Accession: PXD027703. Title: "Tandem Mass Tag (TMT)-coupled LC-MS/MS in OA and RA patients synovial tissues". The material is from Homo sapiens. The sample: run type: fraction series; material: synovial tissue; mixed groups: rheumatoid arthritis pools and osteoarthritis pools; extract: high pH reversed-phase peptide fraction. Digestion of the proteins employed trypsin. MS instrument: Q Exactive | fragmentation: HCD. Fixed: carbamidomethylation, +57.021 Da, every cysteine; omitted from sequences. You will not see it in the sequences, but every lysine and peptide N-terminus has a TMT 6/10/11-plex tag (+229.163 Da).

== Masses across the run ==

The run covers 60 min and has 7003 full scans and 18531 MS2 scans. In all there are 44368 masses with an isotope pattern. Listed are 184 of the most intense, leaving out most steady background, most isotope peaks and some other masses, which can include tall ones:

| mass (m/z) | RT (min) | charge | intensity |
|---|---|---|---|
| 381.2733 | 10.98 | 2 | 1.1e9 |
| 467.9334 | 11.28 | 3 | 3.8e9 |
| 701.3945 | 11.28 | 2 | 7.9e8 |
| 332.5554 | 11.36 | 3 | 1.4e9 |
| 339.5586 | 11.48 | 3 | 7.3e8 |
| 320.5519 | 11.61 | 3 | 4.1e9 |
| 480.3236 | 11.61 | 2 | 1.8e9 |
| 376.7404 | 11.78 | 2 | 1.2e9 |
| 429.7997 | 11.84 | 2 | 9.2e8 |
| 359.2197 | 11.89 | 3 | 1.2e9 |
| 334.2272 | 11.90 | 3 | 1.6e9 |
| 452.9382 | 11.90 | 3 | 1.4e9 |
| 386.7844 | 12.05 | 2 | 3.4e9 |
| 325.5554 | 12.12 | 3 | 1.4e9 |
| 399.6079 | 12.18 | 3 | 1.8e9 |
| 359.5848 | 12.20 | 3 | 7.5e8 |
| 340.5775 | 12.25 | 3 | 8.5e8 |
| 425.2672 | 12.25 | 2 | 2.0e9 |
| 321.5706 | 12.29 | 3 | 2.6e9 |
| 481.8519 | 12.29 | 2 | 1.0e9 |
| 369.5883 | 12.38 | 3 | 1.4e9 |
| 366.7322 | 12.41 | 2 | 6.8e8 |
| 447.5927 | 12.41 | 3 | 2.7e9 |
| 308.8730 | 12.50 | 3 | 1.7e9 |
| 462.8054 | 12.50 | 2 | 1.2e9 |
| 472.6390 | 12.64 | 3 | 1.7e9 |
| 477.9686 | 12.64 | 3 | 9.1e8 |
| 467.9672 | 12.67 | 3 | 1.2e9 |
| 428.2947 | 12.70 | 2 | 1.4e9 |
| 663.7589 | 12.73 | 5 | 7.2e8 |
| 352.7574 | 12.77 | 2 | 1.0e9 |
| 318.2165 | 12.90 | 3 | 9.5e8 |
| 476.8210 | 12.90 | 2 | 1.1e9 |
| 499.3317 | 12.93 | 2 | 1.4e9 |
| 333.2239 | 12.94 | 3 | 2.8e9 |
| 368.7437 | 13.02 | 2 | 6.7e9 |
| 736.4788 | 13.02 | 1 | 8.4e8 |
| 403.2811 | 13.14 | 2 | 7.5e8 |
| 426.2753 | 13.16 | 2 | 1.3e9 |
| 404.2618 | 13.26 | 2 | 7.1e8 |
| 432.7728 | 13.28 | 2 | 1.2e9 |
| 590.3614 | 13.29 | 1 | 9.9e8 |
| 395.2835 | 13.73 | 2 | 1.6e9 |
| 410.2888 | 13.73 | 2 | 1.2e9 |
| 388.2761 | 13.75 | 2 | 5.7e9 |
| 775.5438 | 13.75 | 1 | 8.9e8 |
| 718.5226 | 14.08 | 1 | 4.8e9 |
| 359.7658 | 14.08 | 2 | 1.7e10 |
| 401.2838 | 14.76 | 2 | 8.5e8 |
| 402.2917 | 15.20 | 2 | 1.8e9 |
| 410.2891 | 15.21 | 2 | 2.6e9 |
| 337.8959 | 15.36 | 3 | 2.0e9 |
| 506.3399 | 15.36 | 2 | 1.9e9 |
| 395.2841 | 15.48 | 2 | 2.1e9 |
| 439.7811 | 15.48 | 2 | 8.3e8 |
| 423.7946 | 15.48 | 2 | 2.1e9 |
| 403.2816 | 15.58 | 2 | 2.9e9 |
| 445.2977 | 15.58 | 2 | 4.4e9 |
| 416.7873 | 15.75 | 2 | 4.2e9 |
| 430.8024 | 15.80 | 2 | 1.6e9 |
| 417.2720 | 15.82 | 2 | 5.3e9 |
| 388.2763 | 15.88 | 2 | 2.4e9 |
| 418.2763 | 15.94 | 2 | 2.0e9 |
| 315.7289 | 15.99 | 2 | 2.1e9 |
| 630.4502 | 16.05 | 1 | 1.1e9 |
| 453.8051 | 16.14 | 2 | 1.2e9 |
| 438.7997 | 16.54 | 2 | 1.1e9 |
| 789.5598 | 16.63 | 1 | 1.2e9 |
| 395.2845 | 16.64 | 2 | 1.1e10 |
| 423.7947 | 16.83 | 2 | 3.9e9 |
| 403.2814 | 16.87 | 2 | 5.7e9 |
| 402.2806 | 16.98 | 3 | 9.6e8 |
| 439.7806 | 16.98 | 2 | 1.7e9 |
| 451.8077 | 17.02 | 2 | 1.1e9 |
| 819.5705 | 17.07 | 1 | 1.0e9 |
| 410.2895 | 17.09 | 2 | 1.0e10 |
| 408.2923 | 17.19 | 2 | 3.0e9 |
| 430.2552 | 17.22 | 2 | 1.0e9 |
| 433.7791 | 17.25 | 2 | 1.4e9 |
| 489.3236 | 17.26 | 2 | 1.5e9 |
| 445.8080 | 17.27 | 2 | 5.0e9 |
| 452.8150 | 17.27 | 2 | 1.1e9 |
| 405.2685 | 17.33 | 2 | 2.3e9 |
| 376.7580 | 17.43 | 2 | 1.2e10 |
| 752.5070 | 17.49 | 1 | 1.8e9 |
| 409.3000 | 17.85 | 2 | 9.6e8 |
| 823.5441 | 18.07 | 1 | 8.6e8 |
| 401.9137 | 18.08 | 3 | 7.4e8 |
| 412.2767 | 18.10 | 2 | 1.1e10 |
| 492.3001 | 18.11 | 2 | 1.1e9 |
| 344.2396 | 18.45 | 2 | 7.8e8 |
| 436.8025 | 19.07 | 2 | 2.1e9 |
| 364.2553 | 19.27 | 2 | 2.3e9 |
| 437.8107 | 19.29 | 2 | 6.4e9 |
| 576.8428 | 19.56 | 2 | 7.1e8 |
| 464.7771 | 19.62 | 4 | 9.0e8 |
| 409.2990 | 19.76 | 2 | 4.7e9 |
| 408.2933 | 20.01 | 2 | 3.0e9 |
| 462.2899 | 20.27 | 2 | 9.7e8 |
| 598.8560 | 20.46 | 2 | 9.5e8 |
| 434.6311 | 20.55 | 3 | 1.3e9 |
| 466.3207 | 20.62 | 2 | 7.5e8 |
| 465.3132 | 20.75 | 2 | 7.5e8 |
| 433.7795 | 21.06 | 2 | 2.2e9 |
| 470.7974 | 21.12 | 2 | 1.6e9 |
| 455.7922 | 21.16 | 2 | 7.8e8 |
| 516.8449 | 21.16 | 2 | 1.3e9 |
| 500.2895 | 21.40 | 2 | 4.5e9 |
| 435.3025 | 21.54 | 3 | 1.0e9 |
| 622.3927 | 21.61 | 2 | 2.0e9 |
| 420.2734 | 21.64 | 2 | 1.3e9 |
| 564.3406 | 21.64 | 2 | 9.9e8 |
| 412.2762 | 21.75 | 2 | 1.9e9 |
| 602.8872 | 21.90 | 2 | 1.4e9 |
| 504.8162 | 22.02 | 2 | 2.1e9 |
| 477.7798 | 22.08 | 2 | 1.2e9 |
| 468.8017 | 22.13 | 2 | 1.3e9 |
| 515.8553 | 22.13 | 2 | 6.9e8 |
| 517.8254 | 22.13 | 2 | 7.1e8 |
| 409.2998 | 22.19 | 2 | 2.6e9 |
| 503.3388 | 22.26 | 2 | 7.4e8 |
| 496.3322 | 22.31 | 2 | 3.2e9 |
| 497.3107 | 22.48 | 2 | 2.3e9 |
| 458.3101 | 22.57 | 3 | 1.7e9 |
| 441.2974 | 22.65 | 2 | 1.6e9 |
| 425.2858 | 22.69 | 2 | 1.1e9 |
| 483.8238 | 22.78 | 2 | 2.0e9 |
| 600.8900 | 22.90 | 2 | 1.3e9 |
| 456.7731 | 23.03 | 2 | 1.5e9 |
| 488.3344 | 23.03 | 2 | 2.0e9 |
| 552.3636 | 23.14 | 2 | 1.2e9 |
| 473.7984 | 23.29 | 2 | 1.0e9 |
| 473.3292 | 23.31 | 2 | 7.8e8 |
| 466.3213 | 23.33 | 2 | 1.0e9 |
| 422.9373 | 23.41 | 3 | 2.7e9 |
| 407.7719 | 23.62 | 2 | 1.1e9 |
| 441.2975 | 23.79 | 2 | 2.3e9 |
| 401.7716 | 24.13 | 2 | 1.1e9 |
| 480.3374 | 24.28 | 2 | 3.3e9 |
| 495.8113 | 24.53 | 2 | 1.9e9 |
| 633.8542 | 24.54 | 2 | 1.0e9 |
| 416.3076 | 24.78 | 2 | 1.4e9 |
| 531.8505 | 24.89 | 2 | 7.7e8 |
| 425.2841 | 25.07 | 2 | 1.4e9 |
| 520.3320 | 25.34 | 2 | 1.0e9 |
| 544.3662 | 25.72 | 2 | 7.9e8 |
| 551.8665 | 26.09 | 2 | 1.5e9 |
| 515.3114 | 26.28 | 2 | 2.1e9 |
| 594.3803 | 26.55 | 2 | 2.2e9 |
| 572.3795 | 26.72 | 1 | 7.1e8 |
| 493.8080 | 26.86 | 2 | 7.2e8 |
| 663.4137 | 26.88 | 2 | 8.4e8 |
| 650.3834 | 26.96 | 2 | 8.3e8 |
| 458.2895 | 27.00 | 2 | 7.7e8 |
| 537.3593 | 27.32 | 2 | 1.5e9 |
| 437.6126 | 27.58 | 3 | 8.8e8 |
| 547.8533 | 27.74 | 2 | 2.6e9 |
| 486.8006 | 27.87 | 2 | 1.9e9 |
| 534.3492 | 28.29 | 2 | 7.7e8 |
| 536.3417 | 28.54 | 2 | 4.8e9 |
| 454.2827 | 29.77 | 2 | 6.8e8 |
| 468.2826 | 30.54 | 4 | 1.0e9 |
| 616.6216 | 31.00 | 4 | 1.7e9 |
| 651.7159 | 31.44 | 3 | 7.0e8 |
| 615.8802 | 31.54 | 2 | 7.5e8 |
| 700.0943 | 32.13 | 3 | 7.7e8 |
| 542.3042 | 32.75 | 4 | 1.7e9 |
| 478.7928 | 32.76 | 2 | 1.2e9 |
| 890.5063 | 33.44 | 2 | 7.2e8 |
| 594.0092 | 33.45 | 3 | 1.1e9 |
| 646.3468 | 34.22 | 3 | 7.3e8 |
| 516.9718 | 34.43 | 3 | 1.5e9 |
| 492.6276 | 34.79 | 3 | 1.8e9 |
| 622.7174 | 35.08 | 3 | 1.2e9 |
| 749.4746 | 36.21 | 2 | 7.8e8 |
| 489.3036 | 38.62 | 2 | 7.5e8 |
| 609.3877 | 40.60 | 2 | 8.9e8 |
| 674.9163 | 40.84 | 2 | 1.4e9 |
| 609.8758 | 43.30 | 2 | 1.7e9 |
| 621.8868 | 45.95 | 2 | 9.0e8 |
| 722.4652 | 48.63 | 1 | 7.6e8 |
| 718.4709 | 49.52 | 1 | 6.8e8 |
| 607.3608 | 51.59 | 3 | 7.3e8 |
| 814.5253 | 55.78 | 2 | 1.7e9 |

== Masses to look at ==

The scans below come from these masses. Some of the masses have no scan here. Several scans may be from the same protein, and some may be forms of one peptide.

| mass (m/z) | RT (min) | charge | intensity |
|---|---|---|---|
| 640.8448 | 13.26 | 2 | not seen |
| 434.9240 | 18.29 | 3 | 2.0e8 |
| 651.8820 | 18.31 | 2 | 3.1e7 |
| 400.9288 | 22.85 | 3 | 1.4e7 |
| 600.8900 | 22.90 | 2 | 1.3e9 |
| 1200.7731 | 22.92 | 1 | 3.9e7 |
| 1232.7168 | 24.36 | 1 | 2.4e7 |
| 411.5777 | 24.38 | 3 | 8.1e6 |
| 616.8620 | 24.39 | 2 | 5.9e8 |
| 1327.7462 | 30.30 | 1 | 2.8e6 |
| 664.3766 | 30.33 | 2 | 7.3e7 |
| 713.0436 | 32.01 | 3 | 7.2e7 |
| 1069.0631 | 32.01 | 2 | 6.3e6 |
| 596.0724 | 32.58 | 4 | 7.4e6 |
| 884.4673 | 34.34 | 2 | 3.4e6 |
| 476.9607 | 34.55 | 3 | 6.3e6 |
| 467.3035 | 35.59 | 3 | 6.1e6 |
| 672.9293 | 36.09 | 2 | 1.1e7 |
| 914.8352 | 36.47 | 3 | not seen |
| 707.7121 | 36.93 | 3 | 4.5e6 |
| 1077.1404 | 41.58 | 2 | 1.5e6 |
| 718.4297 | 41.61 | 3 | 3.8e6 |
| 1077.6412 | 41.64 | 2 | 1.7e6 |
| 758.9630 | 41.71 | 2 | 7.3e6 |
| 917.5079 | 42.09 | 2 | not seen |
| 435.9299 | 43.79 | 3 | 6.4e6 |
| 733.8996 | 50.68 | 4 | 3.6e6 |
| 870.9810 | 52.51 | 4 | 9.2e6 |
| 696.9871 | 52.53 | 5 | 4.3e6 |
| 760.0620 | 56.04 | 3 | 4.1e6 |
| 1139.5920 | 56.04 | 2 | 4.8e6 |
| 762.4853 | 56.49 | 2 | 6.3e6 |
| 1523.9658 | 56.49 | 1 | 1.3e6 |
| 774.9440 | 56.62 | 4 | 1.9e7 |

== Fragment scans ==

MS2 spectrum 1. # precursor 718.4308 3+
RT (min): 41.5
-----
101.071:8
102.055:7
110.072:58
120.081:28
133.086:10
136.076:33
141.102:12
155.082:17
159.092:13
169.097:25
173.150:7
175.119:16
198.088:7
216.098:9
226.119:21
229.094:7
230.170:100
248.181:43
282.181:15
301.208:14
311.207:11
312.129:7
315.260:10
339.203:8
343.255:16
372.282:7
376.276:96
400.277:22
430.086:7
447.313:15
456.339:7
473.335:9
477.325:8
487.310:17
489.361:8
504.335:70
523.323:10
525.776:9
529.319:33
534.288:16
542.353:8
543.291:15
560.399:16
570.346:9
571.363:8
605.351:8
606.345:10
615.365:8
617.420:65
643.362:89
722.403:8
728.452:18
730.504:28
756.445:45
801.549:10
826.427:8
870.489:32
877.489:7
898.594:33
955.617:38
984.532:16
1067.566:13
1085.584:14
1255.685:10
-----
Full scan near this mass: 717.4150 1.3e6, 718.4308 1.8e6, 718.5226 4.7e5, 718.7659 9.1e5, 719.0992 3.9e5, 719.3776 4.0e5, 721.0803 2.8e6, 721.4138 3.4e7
Top candidate: AVENINNTLGPALLQK
Estimated probability: 99%
From: Beta-enolase (ENO3, P13929)
Ion assignments: y1 = 376.28, y2 = 504.34, y3 = 617.42, y4 = 730.50, y6 = 898.59, y7 = 955.62, b1 = 301.21, b2 = 400.28, b3 = 529.32, b4 = 643.36, b5 = 756.45, b6 = 870.49, b7 = 984.53, b8 = 1085.58, b10 = 1255.69, y2-NH3 = 487.31, b8-H2O = 1067.57, a2 = 372.28, a4 = 615.37, a5 = 728.45, internal PA-CO = 141.10, internal GP = 155.08, internal PA = 169.10, internal NT-H2O = 198.09, internal NT = 216.10, internal GPA = 226.12, internal NN = 229.09, internal PAL = 282.18, internal LGPA = 339.20, internal PALLQ = 523.32, immonium Q = 101.07, immonium E = 102.06, whole tag = 230.17

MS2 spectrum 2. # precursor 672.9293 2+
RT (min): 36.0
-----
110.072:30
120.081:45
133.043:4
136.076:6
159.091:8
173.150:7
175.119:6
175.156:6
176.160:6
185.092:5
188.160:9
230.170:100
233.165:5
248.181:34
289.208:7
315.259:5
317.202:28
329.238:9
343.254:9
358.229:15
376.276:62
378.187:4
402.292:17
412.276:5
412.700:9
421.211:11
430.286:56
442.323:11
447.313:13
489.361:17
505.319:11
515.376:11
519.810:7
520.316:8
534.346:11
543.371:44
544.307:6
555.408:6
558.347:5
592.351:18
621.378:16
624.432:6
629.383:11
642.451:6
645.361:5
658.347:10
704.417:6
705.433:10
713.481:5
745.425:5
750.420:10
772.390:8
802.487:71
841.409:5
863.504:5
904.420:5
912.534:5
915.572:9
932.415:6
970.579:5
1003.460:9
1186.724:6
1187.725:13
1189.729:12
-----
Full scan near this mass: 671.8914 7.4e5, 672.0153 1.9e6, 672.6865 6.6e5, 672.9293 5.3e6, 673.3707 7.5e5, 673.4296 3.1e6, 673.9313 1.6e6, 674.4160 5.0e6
Top candidate: SILLPSEK
Estimated probability: 65%
Runners-up: SILPLSEK [20%]
Two adjacent residues could be the other way round.
From: a variant or close relative of Sorbin and SH3 domain-containing protein 1 (SORBS1, Q9BX66), if the peptide is right
Ion assignments under the best match: y1 = 376.28, y2 = 505.32, y3 = 592.35, y5 = 802.49, y6 = 915.57, b1 = 317.20, b2 = 430.29, b3 = 543.37, b2-H2O = 412.28, a1 = 289.21, a2 = 402.29, a3 = 515.38, whole tag = 230.17

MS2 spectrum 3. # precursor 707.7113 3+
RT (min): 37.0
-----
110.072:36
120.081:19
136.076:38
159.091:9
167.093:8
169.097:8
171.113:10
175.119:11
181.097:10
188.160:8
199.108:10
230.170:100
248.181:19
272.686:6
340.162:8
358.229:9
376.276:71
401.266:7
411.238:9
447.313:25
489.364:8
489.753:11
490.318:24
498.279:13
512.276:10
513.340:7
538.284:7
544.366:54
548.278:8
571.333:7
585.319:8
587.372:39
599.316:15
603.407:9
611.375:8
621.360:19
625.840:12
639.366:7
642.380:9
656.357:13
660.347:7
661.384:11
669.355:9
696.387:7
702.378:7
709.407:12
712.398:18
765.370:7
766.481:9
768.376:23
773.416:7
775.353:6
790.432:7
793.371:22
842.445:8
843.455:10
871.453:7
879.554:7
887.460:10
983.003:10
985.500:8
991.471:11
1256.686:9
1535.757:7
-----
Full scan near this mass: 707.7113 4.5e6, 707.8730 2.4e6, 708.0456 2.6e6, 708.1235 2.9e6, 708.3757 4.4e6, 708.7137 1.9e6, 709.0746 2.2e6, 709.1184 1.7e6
Top candidate: TRPEFYLNSYMNK
Estimated probability: 99%
From: Collagen alpha-3(VI) chain (COL6A3, P12111)
Ion assignments: y1 = 376.28, y2 = 490.32, y3 = 621.36, y5 = 871.45, y6 = 985.50, b6++ = 512.28, b8++ = 625.84, b9++ = 669.36, b4-NH3 = 696.39, b5-NH3 = 843.46, b9-H2O++ = 660.35, immonium F = 120.08, immonium Y = 136.08, whole tag = 230.17

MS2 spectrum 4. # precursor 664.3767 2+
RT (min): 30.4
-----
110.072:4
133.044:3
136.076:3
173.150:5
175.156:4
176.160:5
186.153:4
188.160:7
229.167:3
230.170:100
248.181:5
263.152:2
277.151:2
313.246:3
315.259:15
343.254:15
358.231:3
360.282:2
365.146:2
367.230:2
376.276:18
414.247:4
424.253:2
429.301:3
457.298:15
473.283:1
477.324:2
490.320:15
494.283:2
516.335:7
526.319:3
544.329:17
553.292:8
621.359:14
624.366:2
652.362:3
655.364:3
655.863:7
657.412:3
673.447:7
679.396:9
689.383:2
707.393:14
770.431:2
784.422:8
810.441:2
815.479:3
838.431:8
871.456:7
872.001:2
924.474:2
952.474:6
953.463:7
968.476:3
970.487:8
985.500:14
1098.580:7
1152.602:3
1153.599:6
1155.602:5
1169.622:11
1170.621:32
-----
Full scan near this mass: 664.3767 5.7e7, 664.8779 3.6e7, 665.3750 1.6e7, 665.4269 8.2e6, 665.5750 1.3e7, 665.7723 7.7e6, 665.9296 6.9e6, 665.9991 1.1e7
Compared with scan 3, the neutral mass is about 793.37 Da lighter. The peaks in common include that scan's y1, y2, y3, y5 and y6.
Top candidate: LNSYMNK
Estimated probability: 99%
From: Collagen alpha-3(VI) chain (COL6A3, P12111)
Ion assignments: y1 = 376.28, y2 = 490.32, y3 = 621.36, y4 = 784.42, y5 = 871.46, y6 = 985.50, b1 = 343.25, b2 = 457.30, b3 = 544.33, b4 = 707.39, b5 = 838.43, b6 = 952.47, y6-NH3 = 968.48, b3-H2O = 526.32, b4-H2O = 689.38, a1 = 315.26, a2 = 429.30, a3 = 516.34, a4 = 679.40, a5 = 810.44, p-H2O++ = 655.36, p-NH3++ = 655.86, internal NSY = 365.15, immonium Y = 136.08, whole tag = 230.17

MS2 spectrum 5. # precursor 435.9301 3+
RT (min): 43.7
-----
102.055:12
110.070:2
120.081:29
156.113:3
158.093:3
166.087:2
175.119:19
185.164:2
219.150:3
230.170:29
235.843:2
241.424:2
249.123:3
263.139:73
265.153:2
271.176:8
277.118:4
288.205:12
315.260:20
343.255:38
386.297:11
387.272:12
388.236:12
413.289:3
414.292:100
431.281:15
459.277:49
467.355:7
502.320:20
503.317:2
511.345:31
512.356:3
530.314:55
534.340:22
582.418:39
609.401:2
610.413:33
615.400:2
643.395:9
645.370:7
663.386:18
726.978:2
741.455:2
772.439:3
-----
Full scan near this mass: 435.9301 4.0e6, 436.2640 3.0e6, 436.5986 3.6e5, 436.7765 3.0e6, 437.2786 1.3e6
Top candidate: TGAALEFVLR
Estimated probability: 99%
From: Collagen alpha-3(VI) chain (COL6A3, P12111)
Ion assignments: y1 = 175.12, y2 = 288.21, y3 = 387.27, y4 = 534.34, y5 = 663.39, b2 = 388.24, b3 = 459.28, b4 = 530.31, b5 = 643.40, b6 = 772.44, y1-NH3 = 158.09, y2-NH3 = 271.18, y5-H2O = 645.37, a3 = 431.28, a4 = 502.32, a5 = 615.40, immonium E = 102.06, immonium F = 120.08, whole tag = 230.17

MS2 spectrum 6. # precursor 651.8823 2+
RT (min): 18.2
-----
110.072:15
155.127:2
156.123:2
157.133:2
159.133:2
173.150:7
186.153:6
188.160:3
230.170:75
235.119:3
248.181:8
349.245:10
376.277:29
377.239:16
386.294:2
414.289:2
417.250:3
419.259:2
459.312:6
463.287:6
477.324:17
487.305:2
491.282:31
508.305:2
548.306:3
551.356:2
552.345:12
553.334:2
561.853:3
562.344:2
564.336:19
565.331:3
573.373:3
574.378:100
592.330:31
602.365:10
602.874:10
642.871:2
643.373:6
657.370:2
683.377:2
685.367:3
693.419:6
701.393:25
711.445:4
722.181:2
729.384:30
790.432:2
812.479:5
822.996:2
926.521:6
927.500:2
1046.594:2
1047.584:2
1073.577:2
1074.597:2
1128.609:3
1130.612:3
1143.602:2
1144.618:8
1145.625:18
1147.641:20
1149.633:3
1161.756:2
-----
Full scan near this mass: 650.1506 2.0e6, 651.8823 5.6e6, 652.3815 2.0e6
Top candidate: FNTHPTK
Estimated probability: 99%
From: Collagen alpha-3(VI) chain (COL6A3, P12111)
Ion assignments: y1 = 376.28, y2 = 477.32, y3 = 574.38, y4 = 711.45, y5 = 812.48, y6 = 926.52, b1 = 377.24, b2 = 491.28, b3 = 592.33, b4 = 729.38, b6 = 927.50, y2-H2O = 459.31, y4-H2O = 693.42, a1 = 349.25, a2 = 463.29, a3 = 564.34, a4 = 701.39, p-H2O++ = 642.87, p-NH3++ = 643.37, internal HP = 235.12, immonium H = 110.07, whole tag = 230.17

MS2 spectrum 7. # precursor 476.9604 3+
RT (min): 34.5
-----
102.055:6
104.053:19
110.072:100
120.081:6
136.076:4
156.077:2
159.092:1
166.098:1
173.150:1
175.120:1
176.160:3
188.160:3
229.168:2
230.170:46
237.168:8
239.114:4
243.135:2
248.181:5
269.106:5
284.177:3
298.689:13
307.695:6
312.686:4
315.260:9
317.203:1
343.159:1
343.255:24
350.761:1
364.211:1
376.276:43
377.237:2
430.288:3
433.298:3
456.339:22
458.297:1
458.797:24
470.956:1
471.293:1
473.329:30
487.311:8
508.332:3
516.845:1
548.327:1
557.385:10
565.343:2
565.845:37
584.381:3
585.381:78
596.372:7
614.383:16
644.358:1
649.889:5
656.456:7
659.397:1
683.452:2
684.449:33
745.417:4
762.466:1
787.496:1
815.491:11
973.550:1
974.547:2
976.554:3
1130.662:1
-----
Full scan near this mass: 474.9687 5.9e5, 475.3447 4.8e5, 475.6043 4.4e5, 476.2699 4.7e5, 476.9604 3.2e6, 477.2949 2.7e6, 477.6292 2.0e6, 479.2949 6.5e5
Top candidate: ILEVMHTK
Estimated probability: 99%
From: Dedicator of cytokinesis protein 11 (DOCK11, Q5JSL3)
Ion assignments: y1 = 376.28, y3 = 614.38, y3++ = 307.70, y4 = 745.42, b1 = 343.26, b2 = 456.34, b3 = 585.38, b4 = 684.45, b5 = 815.49, y3-H2O = 596.37, y3-H2O++ = 298.69, y4-H2O++ = 364.21, a1 = 315.26, a3 = 557.39, a4 = 656.46, a5 = 787.50, p-H2O+++ = 470.96, internal HT = 239.11, internal LE = 243.14, internal MH = 269.11, immonium E = 102.06, immonium M = 104.05, immonium H = 110.07, whole tag = 230.17, p-H2O+++ isotope = 471.29

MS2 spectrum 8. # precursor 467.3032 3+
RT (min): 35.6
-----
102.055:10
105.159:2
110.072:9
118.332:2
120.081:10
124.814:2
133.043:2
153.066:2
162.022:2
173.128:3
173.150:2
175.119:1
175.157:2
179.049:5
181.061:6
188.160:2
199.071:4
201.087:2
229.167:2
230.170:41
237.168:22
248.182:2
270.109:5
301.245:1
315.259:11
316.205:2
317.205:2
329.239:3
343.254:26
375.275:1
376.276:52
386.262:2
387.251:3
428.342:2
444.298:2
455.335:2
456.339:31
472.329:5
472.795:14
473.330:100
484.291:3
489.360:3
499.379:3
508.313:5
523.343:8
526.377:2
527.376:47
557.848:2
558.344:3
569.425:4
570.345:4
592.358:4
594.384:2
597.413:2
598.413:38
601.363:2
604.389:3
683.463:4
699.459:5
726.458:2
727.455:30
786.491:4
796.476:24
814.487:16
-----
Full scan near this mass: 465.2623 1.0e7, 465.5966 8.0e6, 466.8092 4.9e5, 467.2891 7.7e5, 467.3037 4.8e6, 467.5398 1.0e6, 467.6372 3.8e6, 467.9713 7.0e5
Top candidate: ILAAESLPK
Estimated probability: 99%
From: Collagen alpha-3(VI) chain (COL6A3, P12111)
Ion assignments: y1 = 376.28, y2 = 473.33, y2++ = 237.17, b1 = 343.25, b2 = 456.34, b3 = 527.38, b4 = 598.41, b5 = 727.46, b6 = 814.49, b6-H2O = 796.48, a1 = 315.26, a2 = 428.34, a3 = 499.38, a5 = 699.46, a6 = 786.49, internal AE = 201.09, immonium E = 102.06, whole tag = 230.17

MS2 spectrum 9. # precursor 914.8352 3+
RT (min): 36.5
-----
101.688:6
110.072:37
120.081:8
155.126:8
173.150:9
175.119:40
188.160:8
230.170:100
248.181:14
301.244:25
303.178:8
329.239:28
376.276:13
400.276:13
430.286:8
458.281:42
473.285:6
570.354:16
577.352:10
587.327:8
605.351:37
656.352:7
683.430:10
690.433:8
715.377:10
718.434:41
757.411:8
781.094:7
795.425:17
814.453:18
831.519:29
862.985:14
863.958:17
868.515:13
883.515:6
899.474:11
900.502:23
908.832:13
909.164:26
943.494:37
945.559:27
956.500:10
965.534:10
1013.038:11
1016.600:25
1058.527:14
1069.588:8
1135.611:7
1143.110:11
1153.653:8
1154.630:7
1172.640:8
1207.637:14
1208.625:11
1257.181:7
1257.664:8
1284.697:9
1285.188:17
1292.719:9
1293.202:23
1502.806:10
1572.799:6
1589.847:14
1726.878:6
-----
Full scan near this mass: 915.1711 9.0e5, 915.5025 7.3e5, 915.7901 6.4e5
Top candidate: VEFLLNAHSSKDEVQNAVQR
Estimated probability: 99%
From: Collagen alpha-3(VI) chain (COL6A3, P12111)
Ion assignments: y1 = 175.12, y2 = 303.18, y4 = 473.29, y5 = 587.33, y7 = 814.45, y8 = 943.49, y9 = 1058.53, y11 = 1502.81, y12 = 1589.85, y12++ = 795.43, y13++ = 863.96, y14++ = 899.47, y15++ = 956.50, y16++ = 1013.04, y17++ = 1069.59, y18++ = 1143.11, y19++ = 1207.64, b1 = 329.24, b2 = 458.28, b3 = 605.35, b4 = 718.43, b5 = 831.52, b6 = 945.56, b7 = 1016.60, b8 = 1153.65, b12++ = 900.50, b16++ = 1135.61, b19++ = 1284.70, a1 = 301.24, a2 = 430.29, a3 = 577.35, p-H2O+++ = 908.83, p-NH3+++ = 909.16, immonium H = 110.07, immonium F = 120.08, whole tag = 230.17, b19++ isotope = 1285.19

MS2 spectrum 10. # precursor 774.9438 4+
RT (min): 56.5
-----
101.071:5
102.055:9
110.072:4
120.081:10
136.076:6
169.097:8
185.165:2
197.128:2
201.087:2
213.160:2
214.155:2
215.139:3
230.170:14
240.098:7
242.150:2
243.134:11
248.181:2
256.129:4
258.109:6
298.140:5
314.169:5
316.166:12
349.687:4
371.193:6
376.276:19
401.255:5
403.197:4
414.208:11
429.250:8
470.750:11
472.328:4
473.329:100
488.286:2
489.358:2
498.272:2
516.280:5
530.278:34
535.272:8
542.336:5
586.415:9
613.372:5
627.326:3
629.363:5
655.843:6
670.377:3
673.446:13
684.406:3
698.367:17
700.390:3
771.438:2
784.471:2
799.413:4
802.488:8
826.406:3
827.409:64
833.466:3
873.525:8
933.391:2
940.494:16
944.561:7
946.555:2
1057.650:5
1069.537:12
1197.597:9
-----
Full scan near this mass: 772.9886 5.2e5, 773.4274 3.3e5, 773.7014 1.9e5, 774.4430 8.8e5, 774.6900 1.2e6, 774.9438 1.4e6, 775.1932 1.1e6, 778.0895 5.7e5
Top candidate: NADPAELEQIVLSPAFILAAESLPK with an M+2 precursor
Estimated probability: 99%
From: Collagen alpha-3(VI) chain (COL6A3, P12111)
Ion assignments: y1 = 376.28, y2 = 473.33, y3 = 586.42, y4 = 673.45, y5 = 802.49, y6 = 873.53, y7 = 944.56, y8 = 1057.65, b3 = 530.28, b4 = 627.33, b5 = 698.37, b6 = 827.41, b7 = 940.49, b8 = 1069.54, b9 = 1197.60, y5-H2O = 784.47, a5 = 670.38, a6 = 799.41, internal PA = 169.10, internal IV-CO = 185.17, internal AE = 201.09, internal IV = 213.16, internal QI-CO = 214.16, internal EL-CO = 215.14, internal EQ-H2O = 240.10, internal QI = 242.15, internal EL = 243.13, internal SPA = 256.13, internal EQ = 258.11, internal PAE = 298.14, internal AEL = 314.17, internal PAF = 316.17, internal LEQ = 371.19, internal SPAF = 403.20, internal PAFI = 429.25, internal PAFIL = 542.34, internal PAFILA = 613.37, immonium Q = 101.07, immonium E = 102.06, immonium F = 120.08, whole tag = 230.17

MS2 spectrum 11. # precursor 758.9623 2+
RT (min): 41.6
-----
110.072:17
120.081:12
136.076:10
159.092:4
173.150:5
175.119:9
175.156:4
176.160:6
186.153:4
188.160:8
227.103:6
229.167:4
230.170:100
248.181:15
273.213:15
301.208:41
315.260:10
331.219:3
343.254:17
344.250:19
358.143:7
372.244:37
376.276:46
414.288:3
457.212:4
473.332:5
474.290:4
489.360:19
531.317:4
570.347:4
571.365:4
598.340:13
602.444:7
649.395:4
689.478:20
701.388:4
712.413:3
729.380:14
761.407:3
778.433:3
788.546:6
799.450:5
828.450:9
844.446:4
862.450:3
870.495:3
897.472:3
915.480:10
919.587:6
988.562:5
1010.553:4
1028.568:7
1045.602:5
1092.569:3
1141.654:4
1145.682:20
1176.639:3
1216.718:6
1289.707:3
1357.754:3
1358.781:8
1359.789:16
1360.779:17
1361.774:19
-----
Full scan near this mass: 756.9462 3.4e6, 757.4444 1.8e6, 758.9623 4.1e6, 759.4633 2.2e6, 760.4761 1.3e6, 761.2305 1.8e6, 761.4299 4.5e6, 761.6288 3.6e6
Top candidate: AAPEMVSLLK
Estimated probability: 99%
From: Glutaryl-CoA dehydrogenase, mitochondrial (GCDH, Q92947)
Ion assignments: y1 = 376.28, y2 = 489.36, y3 = 602.44, y4 = 689.48, y5 = 788.55, y6 = 919.59, y8 = 1145.68, y9 = 1216.72, b1 = 301.21, b2 = 372.24, b4 = 598.34, b5 = 729.38, b6 = 828.45, b7 = 915.48, b8 = 1028.57, b9 = 1141.65, b7-H2O = 897.47, b8-H2O = 1010.55, a1 = 273.21, a2 = 344.25, a4 = 570.35, a5 = 701.39, internal PE = 227.10, internal PEM = 358.14, internal PEMV = 457.21, whole tag = 230.17

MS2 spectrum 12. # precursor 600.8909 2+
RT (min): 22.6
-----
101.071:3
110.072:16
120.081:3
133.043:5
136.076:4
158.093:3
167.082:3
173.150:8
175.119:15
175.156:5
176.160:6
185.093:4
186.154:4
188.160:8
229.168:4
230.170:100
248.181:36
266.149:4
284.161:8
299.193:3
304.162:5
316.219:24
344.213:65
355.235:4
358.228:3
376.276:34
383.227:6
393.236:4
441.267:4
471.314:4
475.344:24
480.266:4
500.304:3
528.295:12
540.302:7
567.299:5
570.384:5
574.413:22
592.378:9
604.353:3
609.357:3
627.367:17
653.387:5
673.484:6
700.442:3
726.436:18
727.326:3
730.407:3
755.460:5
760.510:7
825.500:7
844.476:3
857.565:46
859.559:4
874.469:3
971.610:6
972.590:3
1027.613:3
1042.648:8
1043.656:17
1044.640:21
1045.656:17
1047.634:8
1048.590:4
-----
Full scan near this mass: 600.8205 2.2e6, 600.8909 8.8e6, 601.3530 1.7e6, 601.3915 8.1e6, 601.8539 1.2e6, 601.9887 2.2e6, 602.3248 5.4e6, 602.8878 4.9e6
Top candidate: NPSVVVK
Estimated probability: 99%
From: Collagen alpha-3(VI) chain (COL6A3, P12111)
Ion assignments: y1 = 376.28, y2 = 475.34, y3 = 574.41, y4 = 673.48, y5 = 760.51, y6 = 857.57, b1 = 344.21, b2 = 441.27, b3 = 528.30, b4 = 627.37, b5 = 726.44, b6 = 825.50, b4-H2O = 609.36, a1 = 316.22, a3 = 500.30, p-NH3++ = 592.38, internal PS-H2O = 167.08, internal PS = 185.09, internal PSV-H2O = 266.15, internal PSV = 284.16, internal PSVV = 383.23, whole tag = 230.17

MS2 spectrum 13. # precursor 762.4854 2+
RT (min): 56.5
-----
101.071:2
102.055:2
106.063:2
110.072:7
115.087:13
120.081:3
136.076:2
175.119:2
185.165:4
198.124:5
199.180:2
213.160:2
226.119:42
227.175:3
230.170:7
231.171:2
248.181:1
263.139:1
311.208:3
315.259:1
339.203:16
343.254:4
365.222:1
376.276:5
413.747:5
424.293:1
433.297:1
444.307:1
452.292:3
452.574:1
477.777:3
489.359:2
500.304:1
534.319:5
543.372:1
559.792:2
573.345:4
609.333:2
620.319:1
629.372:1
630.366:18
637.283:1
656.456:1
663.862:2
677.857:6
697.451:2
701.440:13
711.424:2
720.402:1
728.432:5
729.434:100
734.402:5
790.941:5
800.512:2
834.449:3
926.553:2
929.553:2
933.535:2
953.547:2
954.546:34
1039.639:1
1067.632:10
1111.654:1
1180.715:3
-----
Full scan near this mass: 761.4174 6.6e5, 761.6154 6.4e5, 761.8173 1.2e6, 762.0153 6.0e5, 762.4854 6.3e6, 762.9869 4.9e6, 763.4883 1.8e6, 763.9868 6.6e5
Top candidate: ITEGVPQLLIVL
Estimated probability: 99%
From: Collagen alpha-3(VI) chain (COL6A3, P12111)
Ion assignments: y2 = 231.17, b1 = 343.25, b3 = 573.35, b4 = 630.37, b5 = 729.43, b7 = 954.55, b8 = 1067.63, b9 = 1180.72, y2-H2O = 213.16, b5-H2O = 711.42, a1 = 315.26, a5 = 701.44, a7 = 926.55, a8 = 1039.64, internal PQ-CO = 198.12, internal LL-CO = 199.18, internal PQ = 226.12, internal LL = 227.18, internal PQL = 339.20, immonium Q = 101.07, immonium E = 102.06, whole tag = 230.17

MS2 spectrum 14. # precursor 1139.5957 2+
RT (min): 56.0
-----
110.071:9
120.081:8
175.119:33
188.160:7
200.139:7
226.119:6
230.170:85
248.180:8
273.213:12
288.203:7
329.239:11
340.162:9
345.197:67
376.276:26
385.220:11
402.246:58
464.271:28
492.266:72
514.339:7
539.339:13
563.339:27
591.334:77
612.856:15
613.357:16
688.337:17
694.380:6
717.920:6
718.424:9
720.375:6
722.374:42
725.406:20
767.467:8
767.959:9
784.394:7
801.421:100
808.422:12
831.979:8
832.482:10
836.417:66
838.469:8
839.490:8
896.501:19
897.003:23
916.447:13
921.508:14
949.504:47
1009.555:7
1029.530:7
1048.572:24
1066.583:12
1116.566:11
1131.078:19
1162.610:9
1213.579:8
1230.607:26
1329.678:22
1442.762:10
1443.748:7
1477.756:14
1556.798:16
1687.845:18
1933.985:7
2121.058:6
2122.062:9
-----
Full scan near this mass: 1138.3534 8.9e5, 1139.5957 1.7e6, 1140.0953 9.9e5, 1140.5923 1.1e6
Top candidate: DFVMNLVNSLDIGNDNIR
Estimated probability: 90%
From: Collagen alpha-3(VI) chain (COL6A3, P12111)
Ion assignments: y1 = 175.12, y2 = 288.20, y3 = 402.25, y6 = 688.34, y7 = 801.42, y8 = 916.45, y9 = 1029.53, y10 = 1116.57, y11 = 1230.61, y12 = 1329.68, y13 = 1442.76, y14 = 1556.80, y15 = 1687.85, y17 = 1933.99, b1 = 345.20, b2 = 492.27, b3 = 591.33, b4 = 722.37, b5 = 836.42, b6 = 949.50, b7 = 1048.57, b8 = 1162.61, b11 = 1477.76, y3-NH3 = 385.22, y7-NH3 = 784.39, y11-NH3 = 1213.58, a2 = 464.27, a3 = 563.34, a4 = 694.38, a5 = 808.42, a6 = 921.51, p-NH3++ = 1131.08, immonium F = 120.08, whole tag = 230.17

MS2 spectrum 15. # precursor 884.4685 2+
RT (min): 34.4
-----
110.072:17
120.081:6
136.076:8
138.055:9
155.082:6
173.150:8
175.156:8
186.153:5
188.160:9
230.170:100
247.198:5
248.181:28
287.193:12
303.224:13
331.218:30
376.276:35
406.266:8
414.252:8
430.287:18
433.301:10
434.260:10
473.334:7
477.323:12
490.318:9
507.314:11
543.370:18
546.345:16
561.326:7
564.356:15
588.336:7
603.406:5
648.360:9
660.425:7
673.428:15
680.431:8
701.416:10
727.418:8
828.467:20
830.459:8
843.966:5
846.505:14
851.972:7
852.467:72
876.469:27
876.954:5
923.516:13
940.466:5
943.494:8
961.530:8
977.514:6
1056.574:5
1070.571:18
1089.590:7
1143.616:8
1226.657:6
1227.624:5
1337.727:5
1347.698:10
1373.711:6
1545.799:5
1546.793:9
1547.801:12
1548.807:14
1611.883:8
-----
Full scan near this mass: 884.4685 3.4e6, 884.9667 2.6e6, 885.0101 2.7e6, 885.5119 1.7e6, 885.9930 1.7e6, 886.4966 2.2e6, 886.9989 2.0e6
Top candidate: TM[Oxidation]FSLDTYSTK
Estimated probability: 99%
From: Collagen alpha-3(VI) chain (COL6A3, P12111)
Ion assignments: y1 = 376.28, y2 = 477.32, y3 = 564.36, y4 = 727.42, y5 = 828.47, y6 = 943.49, y7 = 1056.57, y8 = 1143.62, b1 = 331.22, b6 = 940.47, y3-H2O = 546.35, y10-CH4SO = 1373.71, b3-CH4SO = 561.33, b4-CH4SO = 648.36, b6-CH4SO = 876.47, b7-CH4SO = 977.51, a1 = 303.22, p-CH4SO++ = 852.47, immonium F = 120.08, immonium Y = 136.08, whole tag = 230.17

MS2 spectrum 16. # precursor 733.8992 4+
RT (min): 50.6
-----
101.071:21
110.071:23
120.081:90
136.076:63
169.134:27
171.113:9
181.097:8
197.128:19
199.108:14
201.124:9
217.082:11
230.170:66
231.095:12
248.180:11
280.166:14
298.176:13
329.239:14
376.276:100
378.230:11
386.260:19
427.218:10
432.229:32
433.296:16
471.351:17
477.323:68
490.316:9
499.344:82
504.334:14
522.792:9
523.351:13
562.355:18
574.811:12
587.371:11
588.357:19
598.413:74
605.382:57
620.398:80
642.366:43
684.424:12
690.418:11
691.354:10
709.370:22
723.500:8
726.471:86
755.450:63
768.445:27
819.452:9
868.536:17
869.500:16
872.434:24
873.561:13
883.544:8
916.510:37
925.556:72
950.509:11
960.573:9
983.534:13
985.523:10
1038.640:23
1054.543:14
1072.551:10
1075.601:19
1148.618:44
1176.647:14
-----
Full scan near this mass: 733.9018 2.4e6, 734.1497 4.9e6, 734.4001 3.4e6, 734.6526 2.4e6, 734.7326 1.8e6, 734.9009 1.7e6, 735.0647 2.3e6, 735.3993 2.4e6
Top candidate: VGLVQFSDTPVTEFSLNTYQTK
Estimated probability: 99%
From: Collagen alpha-3(VI) chain (COL6A3, P12111)
Ion assignments: y1 = 376.28, y2 = 477.32, y3 = 605.38, y4 = 768.45, y5 = 869.50, y6 = 983.53, b1 = 329.24, b2 = 386.26, b3 = 499.34, b4 = 598.41, b5 = 726.47, b7 = 960.57, b8 = 1075.60, b9 = 1176.65, y3-H2O = 587.37, y3-NH3 = 588.36, a3 = 471.35, internal PV-CO = 169.13, internal GL = 171.11, internal TP-H2O = 181.10, internal PV = 197.13, internal TP = 199.11, internal VT = 201.12, internal DT = 217.08, internal TPV-H2O = 280.17, internal TPV = 298.18, internal PVTE = 427.22, immonium Q = 101.07, immonium F = 120.08, immonium Y = 136.08, whole tag = 230.17

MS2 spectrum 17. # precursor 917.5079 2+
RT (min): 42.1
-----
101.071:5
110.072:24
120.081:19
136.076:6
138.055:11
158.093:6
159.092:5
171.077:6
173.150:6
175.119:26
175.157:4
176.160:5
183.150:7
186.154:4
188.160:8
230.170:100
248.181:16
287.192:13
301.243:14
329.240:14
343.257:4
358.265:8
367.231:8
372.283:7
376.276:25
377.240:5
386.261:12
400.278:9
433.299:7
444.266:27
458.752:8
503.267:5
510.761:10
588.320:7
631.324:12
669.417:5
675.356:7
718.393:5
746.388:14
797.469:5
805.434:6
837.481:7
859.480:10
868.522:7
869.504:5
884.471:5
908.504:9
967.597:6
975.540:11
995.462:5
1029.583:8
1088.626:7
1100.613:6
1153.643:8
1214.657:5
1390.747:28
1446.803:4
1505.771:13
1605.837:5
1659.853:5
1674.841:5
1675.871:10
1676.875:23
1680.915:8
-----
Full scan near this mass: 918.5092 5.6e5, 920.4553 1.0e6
Top candidate: VDGSSALGLANFNAIR
Estimated probability: 99%
From: Collagen alpha-3(VI) chain (COL6A3, P12111)
Ion assignments: y1 = 175.12, y7 = 805.43, y9 = 975.54, y10 = 1088.63, y14 = 1390.75, y15 = 1505.77, b1 = 329.24, b2 = 444.27, b4 = 588.32, b5 = 675.36, b6 = 746.39, b7 = 859.48, b9 = 1029.58, b10 = 1100.61, b11 = 1214.66, y1-NH3 = 158.09, a1 = 301.24, a6 = 718.39, p-H2O++ = 908.50, immonium F = 120.08, whole tag = 230.17

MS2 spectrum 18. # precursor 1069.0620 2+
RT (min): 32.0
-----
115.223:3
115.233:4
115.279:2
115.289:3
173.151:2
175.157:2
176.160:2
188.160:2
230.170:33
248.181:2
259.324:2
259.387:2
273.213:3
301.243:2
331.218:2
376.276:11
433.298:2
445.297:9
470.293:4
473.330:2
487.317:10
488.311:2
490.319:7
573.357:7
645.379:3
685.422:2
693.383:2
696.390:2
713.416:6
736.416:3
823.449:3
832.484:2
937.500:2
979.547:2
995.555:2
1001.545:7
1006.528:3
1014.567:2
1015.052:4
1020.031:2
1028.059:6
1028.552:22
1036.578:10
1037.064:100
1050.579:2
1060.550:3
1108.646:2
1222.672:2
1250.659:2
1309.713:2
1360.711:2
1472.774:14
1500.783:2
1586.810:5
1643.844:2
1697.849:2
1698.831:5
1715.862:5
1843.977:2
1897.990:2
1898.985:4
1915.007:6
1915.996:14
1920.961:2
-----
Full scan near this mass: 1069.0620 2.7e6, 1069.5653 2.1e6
Top candidate: TRPEFYLNSYM[Oxidation]NK
Estimated probability: 90%
From: Collagen alpha-3(VI) chain (COL6A3, P12111)
Ion assignments: y1 = 376.28, y2 = 490.32, b1 = 331.22, b2 = 487.32, b4 = 713.42, b8 = 1250.66, b10 = 1500.78, y3-CH4SO = 573.36, y4-CH4SO = 736.42, y5-CH4SO = 823.45, y6-CH4SO = 937.50, y7-CH4SO = 1050.58, y9-CH4SO = 1360.71, y11-CH4SO = 1586.81, b2-NH3 = 470.29, b4-NH3 = 696.39, b6-NH3 = 1006.53, b12-CH4SO = 1697.85, a4 = 685.42, a8 = 1222.67, a10 = 1472.77, p-CH4SO++ = 1037.06, p-NH3++ = 1060.55, whole tag = 230.17

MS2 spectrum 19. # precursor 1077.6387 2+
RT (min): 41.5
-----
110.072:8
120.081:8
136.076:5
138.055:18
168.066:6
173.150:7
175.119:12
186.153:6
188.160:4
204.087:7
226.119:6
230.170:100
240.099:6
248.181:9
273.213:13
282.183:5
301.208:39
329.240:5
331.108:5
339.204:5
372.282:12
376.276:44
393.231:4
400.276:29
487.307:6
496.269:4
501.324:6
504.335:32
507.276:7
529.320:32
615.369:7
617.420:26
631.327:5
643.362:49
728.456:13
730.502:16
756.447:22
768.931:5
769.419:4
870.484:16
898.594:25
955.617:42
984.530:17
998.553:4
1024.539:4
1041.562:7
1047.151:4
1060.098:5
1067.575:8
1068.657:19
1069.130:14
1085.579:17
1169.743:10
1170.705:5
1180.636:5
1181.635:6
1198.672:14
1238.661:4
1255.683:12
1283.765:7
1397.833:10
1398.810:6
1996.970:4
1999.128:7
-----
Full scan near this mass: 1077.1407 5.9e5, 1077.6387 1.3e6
Top candidate: AVENINNTLGPALLQK with an M+1 precursor
Estimated probability: 99%
From: Beta-enolase (ENO3, P13929)
Ion assignments: y1 = 376.28, y2 = 504.34, y3 = 617.42, y4 = 730.50, y6 = 898.59, y7 = 955.62, y9 = 1169.74, y11 = 1397.83, b1 = 301.21, b2 = 400.28, b3 = 529.32, b4 = 643.36, b5 = 756.45, b6 = 870.48, b7 = 984.53, b8 = 1085.58, b9 = 1198.67, b10 = 1255.68, y2-NH3 = 487.31, b8-H2O = 1067.58, b9-NH3 = 1181.64, b10-NH3 = 1238.66, a1 = 273.21, a2 = 372.28, a3 = 501.32, a4 = 615.37, a5 = 728.46, internal GPA = 226.12, internal PAL = 282.18, internal LGPA = 339.20, whole tag = 230.17

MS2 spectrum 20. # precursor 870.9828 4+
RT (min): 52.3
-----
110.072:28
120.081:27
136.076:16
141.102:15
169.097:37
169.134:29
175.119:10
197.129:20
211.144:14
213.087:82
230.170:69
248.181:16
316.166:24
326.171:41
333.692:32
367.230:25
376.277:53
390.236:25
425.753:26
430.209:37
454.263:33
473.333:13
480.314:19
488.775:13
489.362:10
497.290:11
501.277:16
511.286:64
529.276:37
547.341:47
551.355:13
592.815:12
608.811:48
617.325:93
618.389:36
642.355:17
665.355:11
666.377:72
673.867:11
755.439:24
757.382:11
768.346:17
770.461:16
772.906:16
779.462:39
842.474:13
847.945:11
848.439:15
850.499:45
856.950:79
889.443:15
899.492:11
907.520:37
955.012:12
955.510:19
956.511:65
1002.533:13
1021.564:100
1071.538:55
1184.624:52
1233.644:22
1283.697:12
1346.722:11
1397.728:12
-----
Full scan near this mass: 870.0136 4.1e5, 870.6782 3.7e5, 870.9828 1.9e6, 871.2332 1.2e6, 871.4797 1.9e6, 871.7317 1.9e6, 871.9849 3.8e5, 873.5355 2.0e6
Top candidate: HIADLAGNPDLILPVPAFNVIN[Deamidated]GGSHAGNK
Estimated probability: 99%
From: Beta-enolase (ENO3, P13929)
Ion assignments: y1 = 376.28, y3 = 547.34, y5 = 755.44, y6 = 842.47, y7 = 899.49, y8 = 956.51, y9 = 1071.54, y10 = 1184.62, y10++ = 592.82, y11 = 1283.70, y11++ = 642.36, y12 = 1397.73, y13++ = 772.91, y15++ = 856.95, y17++ = 955.01, b1 = 367.23, b2 = 480.31, b3 = 551.36, b4 = 666.38, b4++ = 333.69, b5 = 779.46, b5++ = 390.24, b6 = 850.50, b6++ = 425.75, b7 = 907.52, b7++ = 454.26, b8 = 1021.56, b8++ = 511.29, b10 = 1233.64, b10++ = 617.33, b11 = 1346.72, b11++ = 673.87, y15-H2O++ = 847.95, y15-NH3++ = 848.44, b10-NH3++ = 608.81, b11-NH3++ = 665.36, internal PA-CO = 141.10, internal PA = 169.10, internal PV-CO = 169.13, internal PV = 197.13, internal LP = 211.14, internal PD = 213.09, internal PAF = 316.17, internal PDL = 326.17, internal PAFN = 430.21, internal PAFNV = 529.28, immonium H = 110.07, immonium F = 120.08, whole tag = 230.17, y17++ isotope = 955.51

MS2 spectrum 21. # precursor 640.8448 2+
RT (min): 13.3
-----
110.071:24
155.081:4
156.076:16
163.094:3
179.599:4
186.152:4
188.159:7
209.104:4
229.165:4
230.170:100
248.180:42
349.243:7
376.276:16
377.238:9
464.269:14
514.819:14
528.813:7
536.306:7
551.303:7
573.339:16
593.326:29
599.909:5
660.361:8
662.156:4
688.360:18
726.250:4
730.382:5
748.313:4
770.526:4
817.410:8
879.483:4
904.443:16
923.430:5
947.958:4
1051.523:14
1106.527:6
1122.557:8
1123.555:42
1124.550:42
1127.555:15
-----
Top candidate: FSSHGCK
Estimated probability: 99%
From: Complement component C7 (C7, P10643)
Ion assignments: y1 = 376.28, y2 = 536.31, y3 = 593.33, y4 = 730.38, y5 = 817.41, y6 = 904.44, b1 = 377.24, b2 = 464.27, b3 = 551.30, b4 = 688.36, a1 = 349.24, a4 = 660.36, immonium H = 110.07, whole tag = 230.17

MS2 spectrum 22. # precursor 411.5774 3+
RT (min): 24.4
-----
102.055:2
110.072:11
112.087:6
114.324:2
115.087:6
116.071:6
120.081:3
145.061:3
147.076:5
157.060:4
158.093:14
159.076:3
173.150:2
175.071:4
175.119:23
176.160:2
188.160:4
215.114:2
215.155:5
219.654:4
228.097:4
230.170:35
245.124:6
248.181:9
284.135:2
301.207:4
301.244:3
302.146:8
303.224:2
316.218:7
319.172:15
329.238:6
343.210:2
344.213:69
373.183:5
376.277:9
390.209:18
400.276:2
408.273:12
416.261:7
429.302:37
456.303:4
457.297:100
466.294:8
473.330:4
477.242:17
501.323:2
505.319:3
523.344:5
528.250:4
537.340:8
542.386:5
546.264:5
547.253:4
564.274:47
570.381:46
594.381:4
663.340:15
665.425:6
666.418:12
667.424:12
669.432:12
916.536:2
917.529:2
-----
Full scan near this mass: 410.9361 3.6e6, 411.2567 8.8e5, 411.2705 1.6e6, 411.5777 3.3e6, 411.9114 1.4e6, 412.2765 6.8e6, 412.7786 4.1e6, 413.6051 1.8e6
Top candidate: NILVSSAGSR
Estimated probability: 99%
From: Collagen alpha-3(VI) chain (COL6A3, P12111)
Ion assignments: y1 = 175.12, y3 = 319.17, y4 = 390.21, y5 = 477.24, y6 = 564.27, y7 = 663.34, b1 = 344.21, b2 = 457.30, b3 = 570.38, y1-NH3 = 158.09, y2-NH3 = 245.12, y3-NH3 = 302.15, y4-NH3 = 373.18, y6-H2O = 546.26, y6-NH3 = 547.25, a1 = 316.22, a2 = 429.30, a3 = 542.39, internal GS = 145.06, internal SS-CO = 147.08, internal SS-H2O = 157.06, internal SA = 159.08, internal SS = 175.07, immonium R-NH3 = 112.09, whole tag = 230.17

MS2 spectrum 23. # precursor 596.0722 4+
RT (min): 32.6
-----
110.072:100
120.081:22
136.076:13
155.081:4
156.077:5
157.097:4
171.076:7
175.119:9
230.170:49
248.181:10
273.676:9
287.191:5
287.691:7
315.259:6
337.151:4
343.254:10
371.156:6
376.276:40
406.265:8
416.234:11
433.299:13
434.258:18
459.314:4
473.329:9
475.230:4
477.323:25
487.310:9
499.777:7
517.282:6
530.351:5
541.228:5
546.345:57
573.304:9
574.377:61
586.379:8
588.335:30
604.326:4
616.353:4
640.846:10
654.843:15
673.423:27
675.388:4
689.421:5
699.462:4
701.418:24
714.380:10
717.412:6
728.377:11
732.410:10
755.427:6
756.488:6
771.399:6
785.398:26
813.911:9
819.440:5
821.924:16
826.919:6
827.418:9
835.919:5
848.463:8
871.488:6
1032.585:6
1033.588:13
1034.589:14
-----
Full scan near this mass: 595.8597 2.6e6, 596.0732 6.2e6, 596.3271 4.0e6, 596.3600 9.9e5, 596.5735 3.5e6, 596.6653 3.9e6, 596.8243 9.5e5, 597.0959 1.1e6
Relative to scan 6, the neutral mass is about 1078.51 Da heavier. The peaks in common include that scan's y1, y2 and y3.
Top candidate: ADTVRPEFYFNTHPTK
Estimated probability: 99%
From: Collagen alpha-3(VI) chain (COL6A3, P12111)
Ion assignments: y1 = 376.28, y2 = 477.32, y3 = 574.38, y3++ = 287.69, b2 = 416.23, b3 = 517.28, b4 = 616.35, b7++ = 499.78, b9++ = 654.84, b10++ = 728.38, b11++ = 785.40, b12++ = 835.92, y2-H2O = 459.31, b5-NH3 = 755.43, b12-H2O++ = 826.92, immonium H = 110.07, immonium F = 120.08, immonium Y = 136.08, whole tag = 230.17, b12-H2O++ isotope = 827.42

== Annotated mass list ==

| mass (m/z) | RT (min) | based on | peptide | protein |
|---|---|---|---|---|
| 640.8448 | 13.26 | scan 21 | FSSHGCK | C7 |
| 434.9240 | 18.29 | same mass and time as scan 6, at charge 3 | FNTHPTK | COL6A3 |
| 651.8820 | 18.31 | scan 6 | FNTHPTK | COL6A3 |
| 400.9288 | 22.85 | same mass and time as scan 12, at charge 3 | NPSVVVK | COL6A3 |
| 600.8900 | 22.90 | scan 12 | NPSVVVK | COL6A3 |
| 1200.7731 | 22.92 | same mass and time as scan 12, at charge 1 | NPSVVVK | COL6A3 |
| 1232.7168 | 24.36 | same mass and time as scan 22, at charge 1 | NILVSSAGSR | COL6A3 |
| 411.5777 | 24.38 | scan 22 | NILVSSAGSR | COL6A3 |
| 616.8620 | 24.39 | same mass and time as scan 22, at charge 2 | NILVSSAGSR | COL6A3 |
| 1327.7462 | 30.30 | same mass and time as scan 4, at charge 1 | LNSYMNK | COL6A3 |
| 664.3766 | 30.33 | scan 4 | LNSYMNK | COL6A3 |
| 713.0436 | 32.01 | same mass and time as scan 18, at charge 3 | TRPEFYLNSYM[Oxidation]NK | COL6A3 |
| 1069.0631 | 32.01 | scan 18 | TRPEFYLNSYM[Oxidation]NK | COL6A3 |
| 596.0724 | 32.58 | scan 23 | ADTVRPEFYFNTHPTK | COL6A3 |
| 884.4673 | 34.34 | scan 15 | TM[Oxidation]FSLDTYSTK | COL6A3 |
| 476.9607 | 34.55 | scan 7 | ILEVMHTK | DOCK11 |
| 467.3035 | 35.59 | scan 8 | ILAAESLPK | COL6A3 |
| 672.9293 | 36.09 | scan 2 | SILLPSEK (uncertain) | a variant or close relative of SORBS1, if the peptide is right |
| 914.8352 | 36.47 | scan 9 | VEFLLNAHSSKDEVQNAVQR | COL6A3 |
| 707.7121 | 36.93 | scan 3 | TRPEFYLNSYMNK | COL6A3 |
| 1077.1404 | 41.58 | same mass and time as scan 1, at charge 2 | AVENINNTLGPALLQK | ENO3 |
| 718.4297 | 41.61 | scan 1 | AVENINNTLGPALLQK | ENO3 |
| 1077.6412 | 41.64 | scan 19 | AVENINNTLGPALLQK with an M+1 precursor | ENO3 |
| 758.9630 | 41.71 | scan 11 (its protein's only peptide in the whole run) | AAPEMVSLLK | GCDH (rests on one peptide) |
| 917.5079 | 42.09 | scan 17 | VDGSSALGLANFNAIR | COL6A3 |
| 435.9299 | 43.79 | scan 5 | TGAALEFVLR | COL6A3 |
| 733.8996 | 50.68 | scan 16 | VGLVQFSDTPVTEFSLNTYQTK | COL6A3 |
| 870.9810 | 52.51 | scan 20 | HIADLAGNPDLILPVPAFNVIN[Deamidated]GGSHAGNK | ENO3 |
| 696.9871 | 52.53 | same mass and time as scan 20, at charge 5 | HIADLAGNPDLILPVPAFNVIN[Deamidated]GGSHAGNK | ENO3 |
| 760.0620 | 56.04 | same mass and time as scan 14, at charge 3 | DFVMNLVNSLDIGNDNIR | COL6A3 |
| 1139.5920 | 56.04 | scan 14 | DFVMNLVNSLDIGNDNIR | COL6A3 |
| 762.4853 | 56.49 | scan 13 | ITEGVPQLLIVL | COL6A3 |
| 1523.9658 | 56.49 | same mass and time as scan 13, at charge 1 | ITEGVPQLLIVL | COL6A3 |
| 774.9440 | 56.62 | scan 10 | NADPAELEQIVLSPAFILAAESLPK with an M+2 precursor | COL6A3 |

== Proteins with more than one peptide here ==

- Scans 1, 19 and 20: 2 peptides of Beta-enolase (ENO3, P13929). These scans cover residues 65-80 and 133-162 of its 434 residues.
- Scans 3, 4, 5, 6, 8, 9, 10, 12, 13, 14, 15, 16, 17, 18, 22 and 23: 15 peptides of Collagen alpha-3(VI) chain (COL6A3, P12111). These scans cover residues 292-302, 450-465, 490-505, 660-699, 977-1001, 1076-1088, 1108-1139, 1150-1156 and 1282-1301 of its 3177 residues.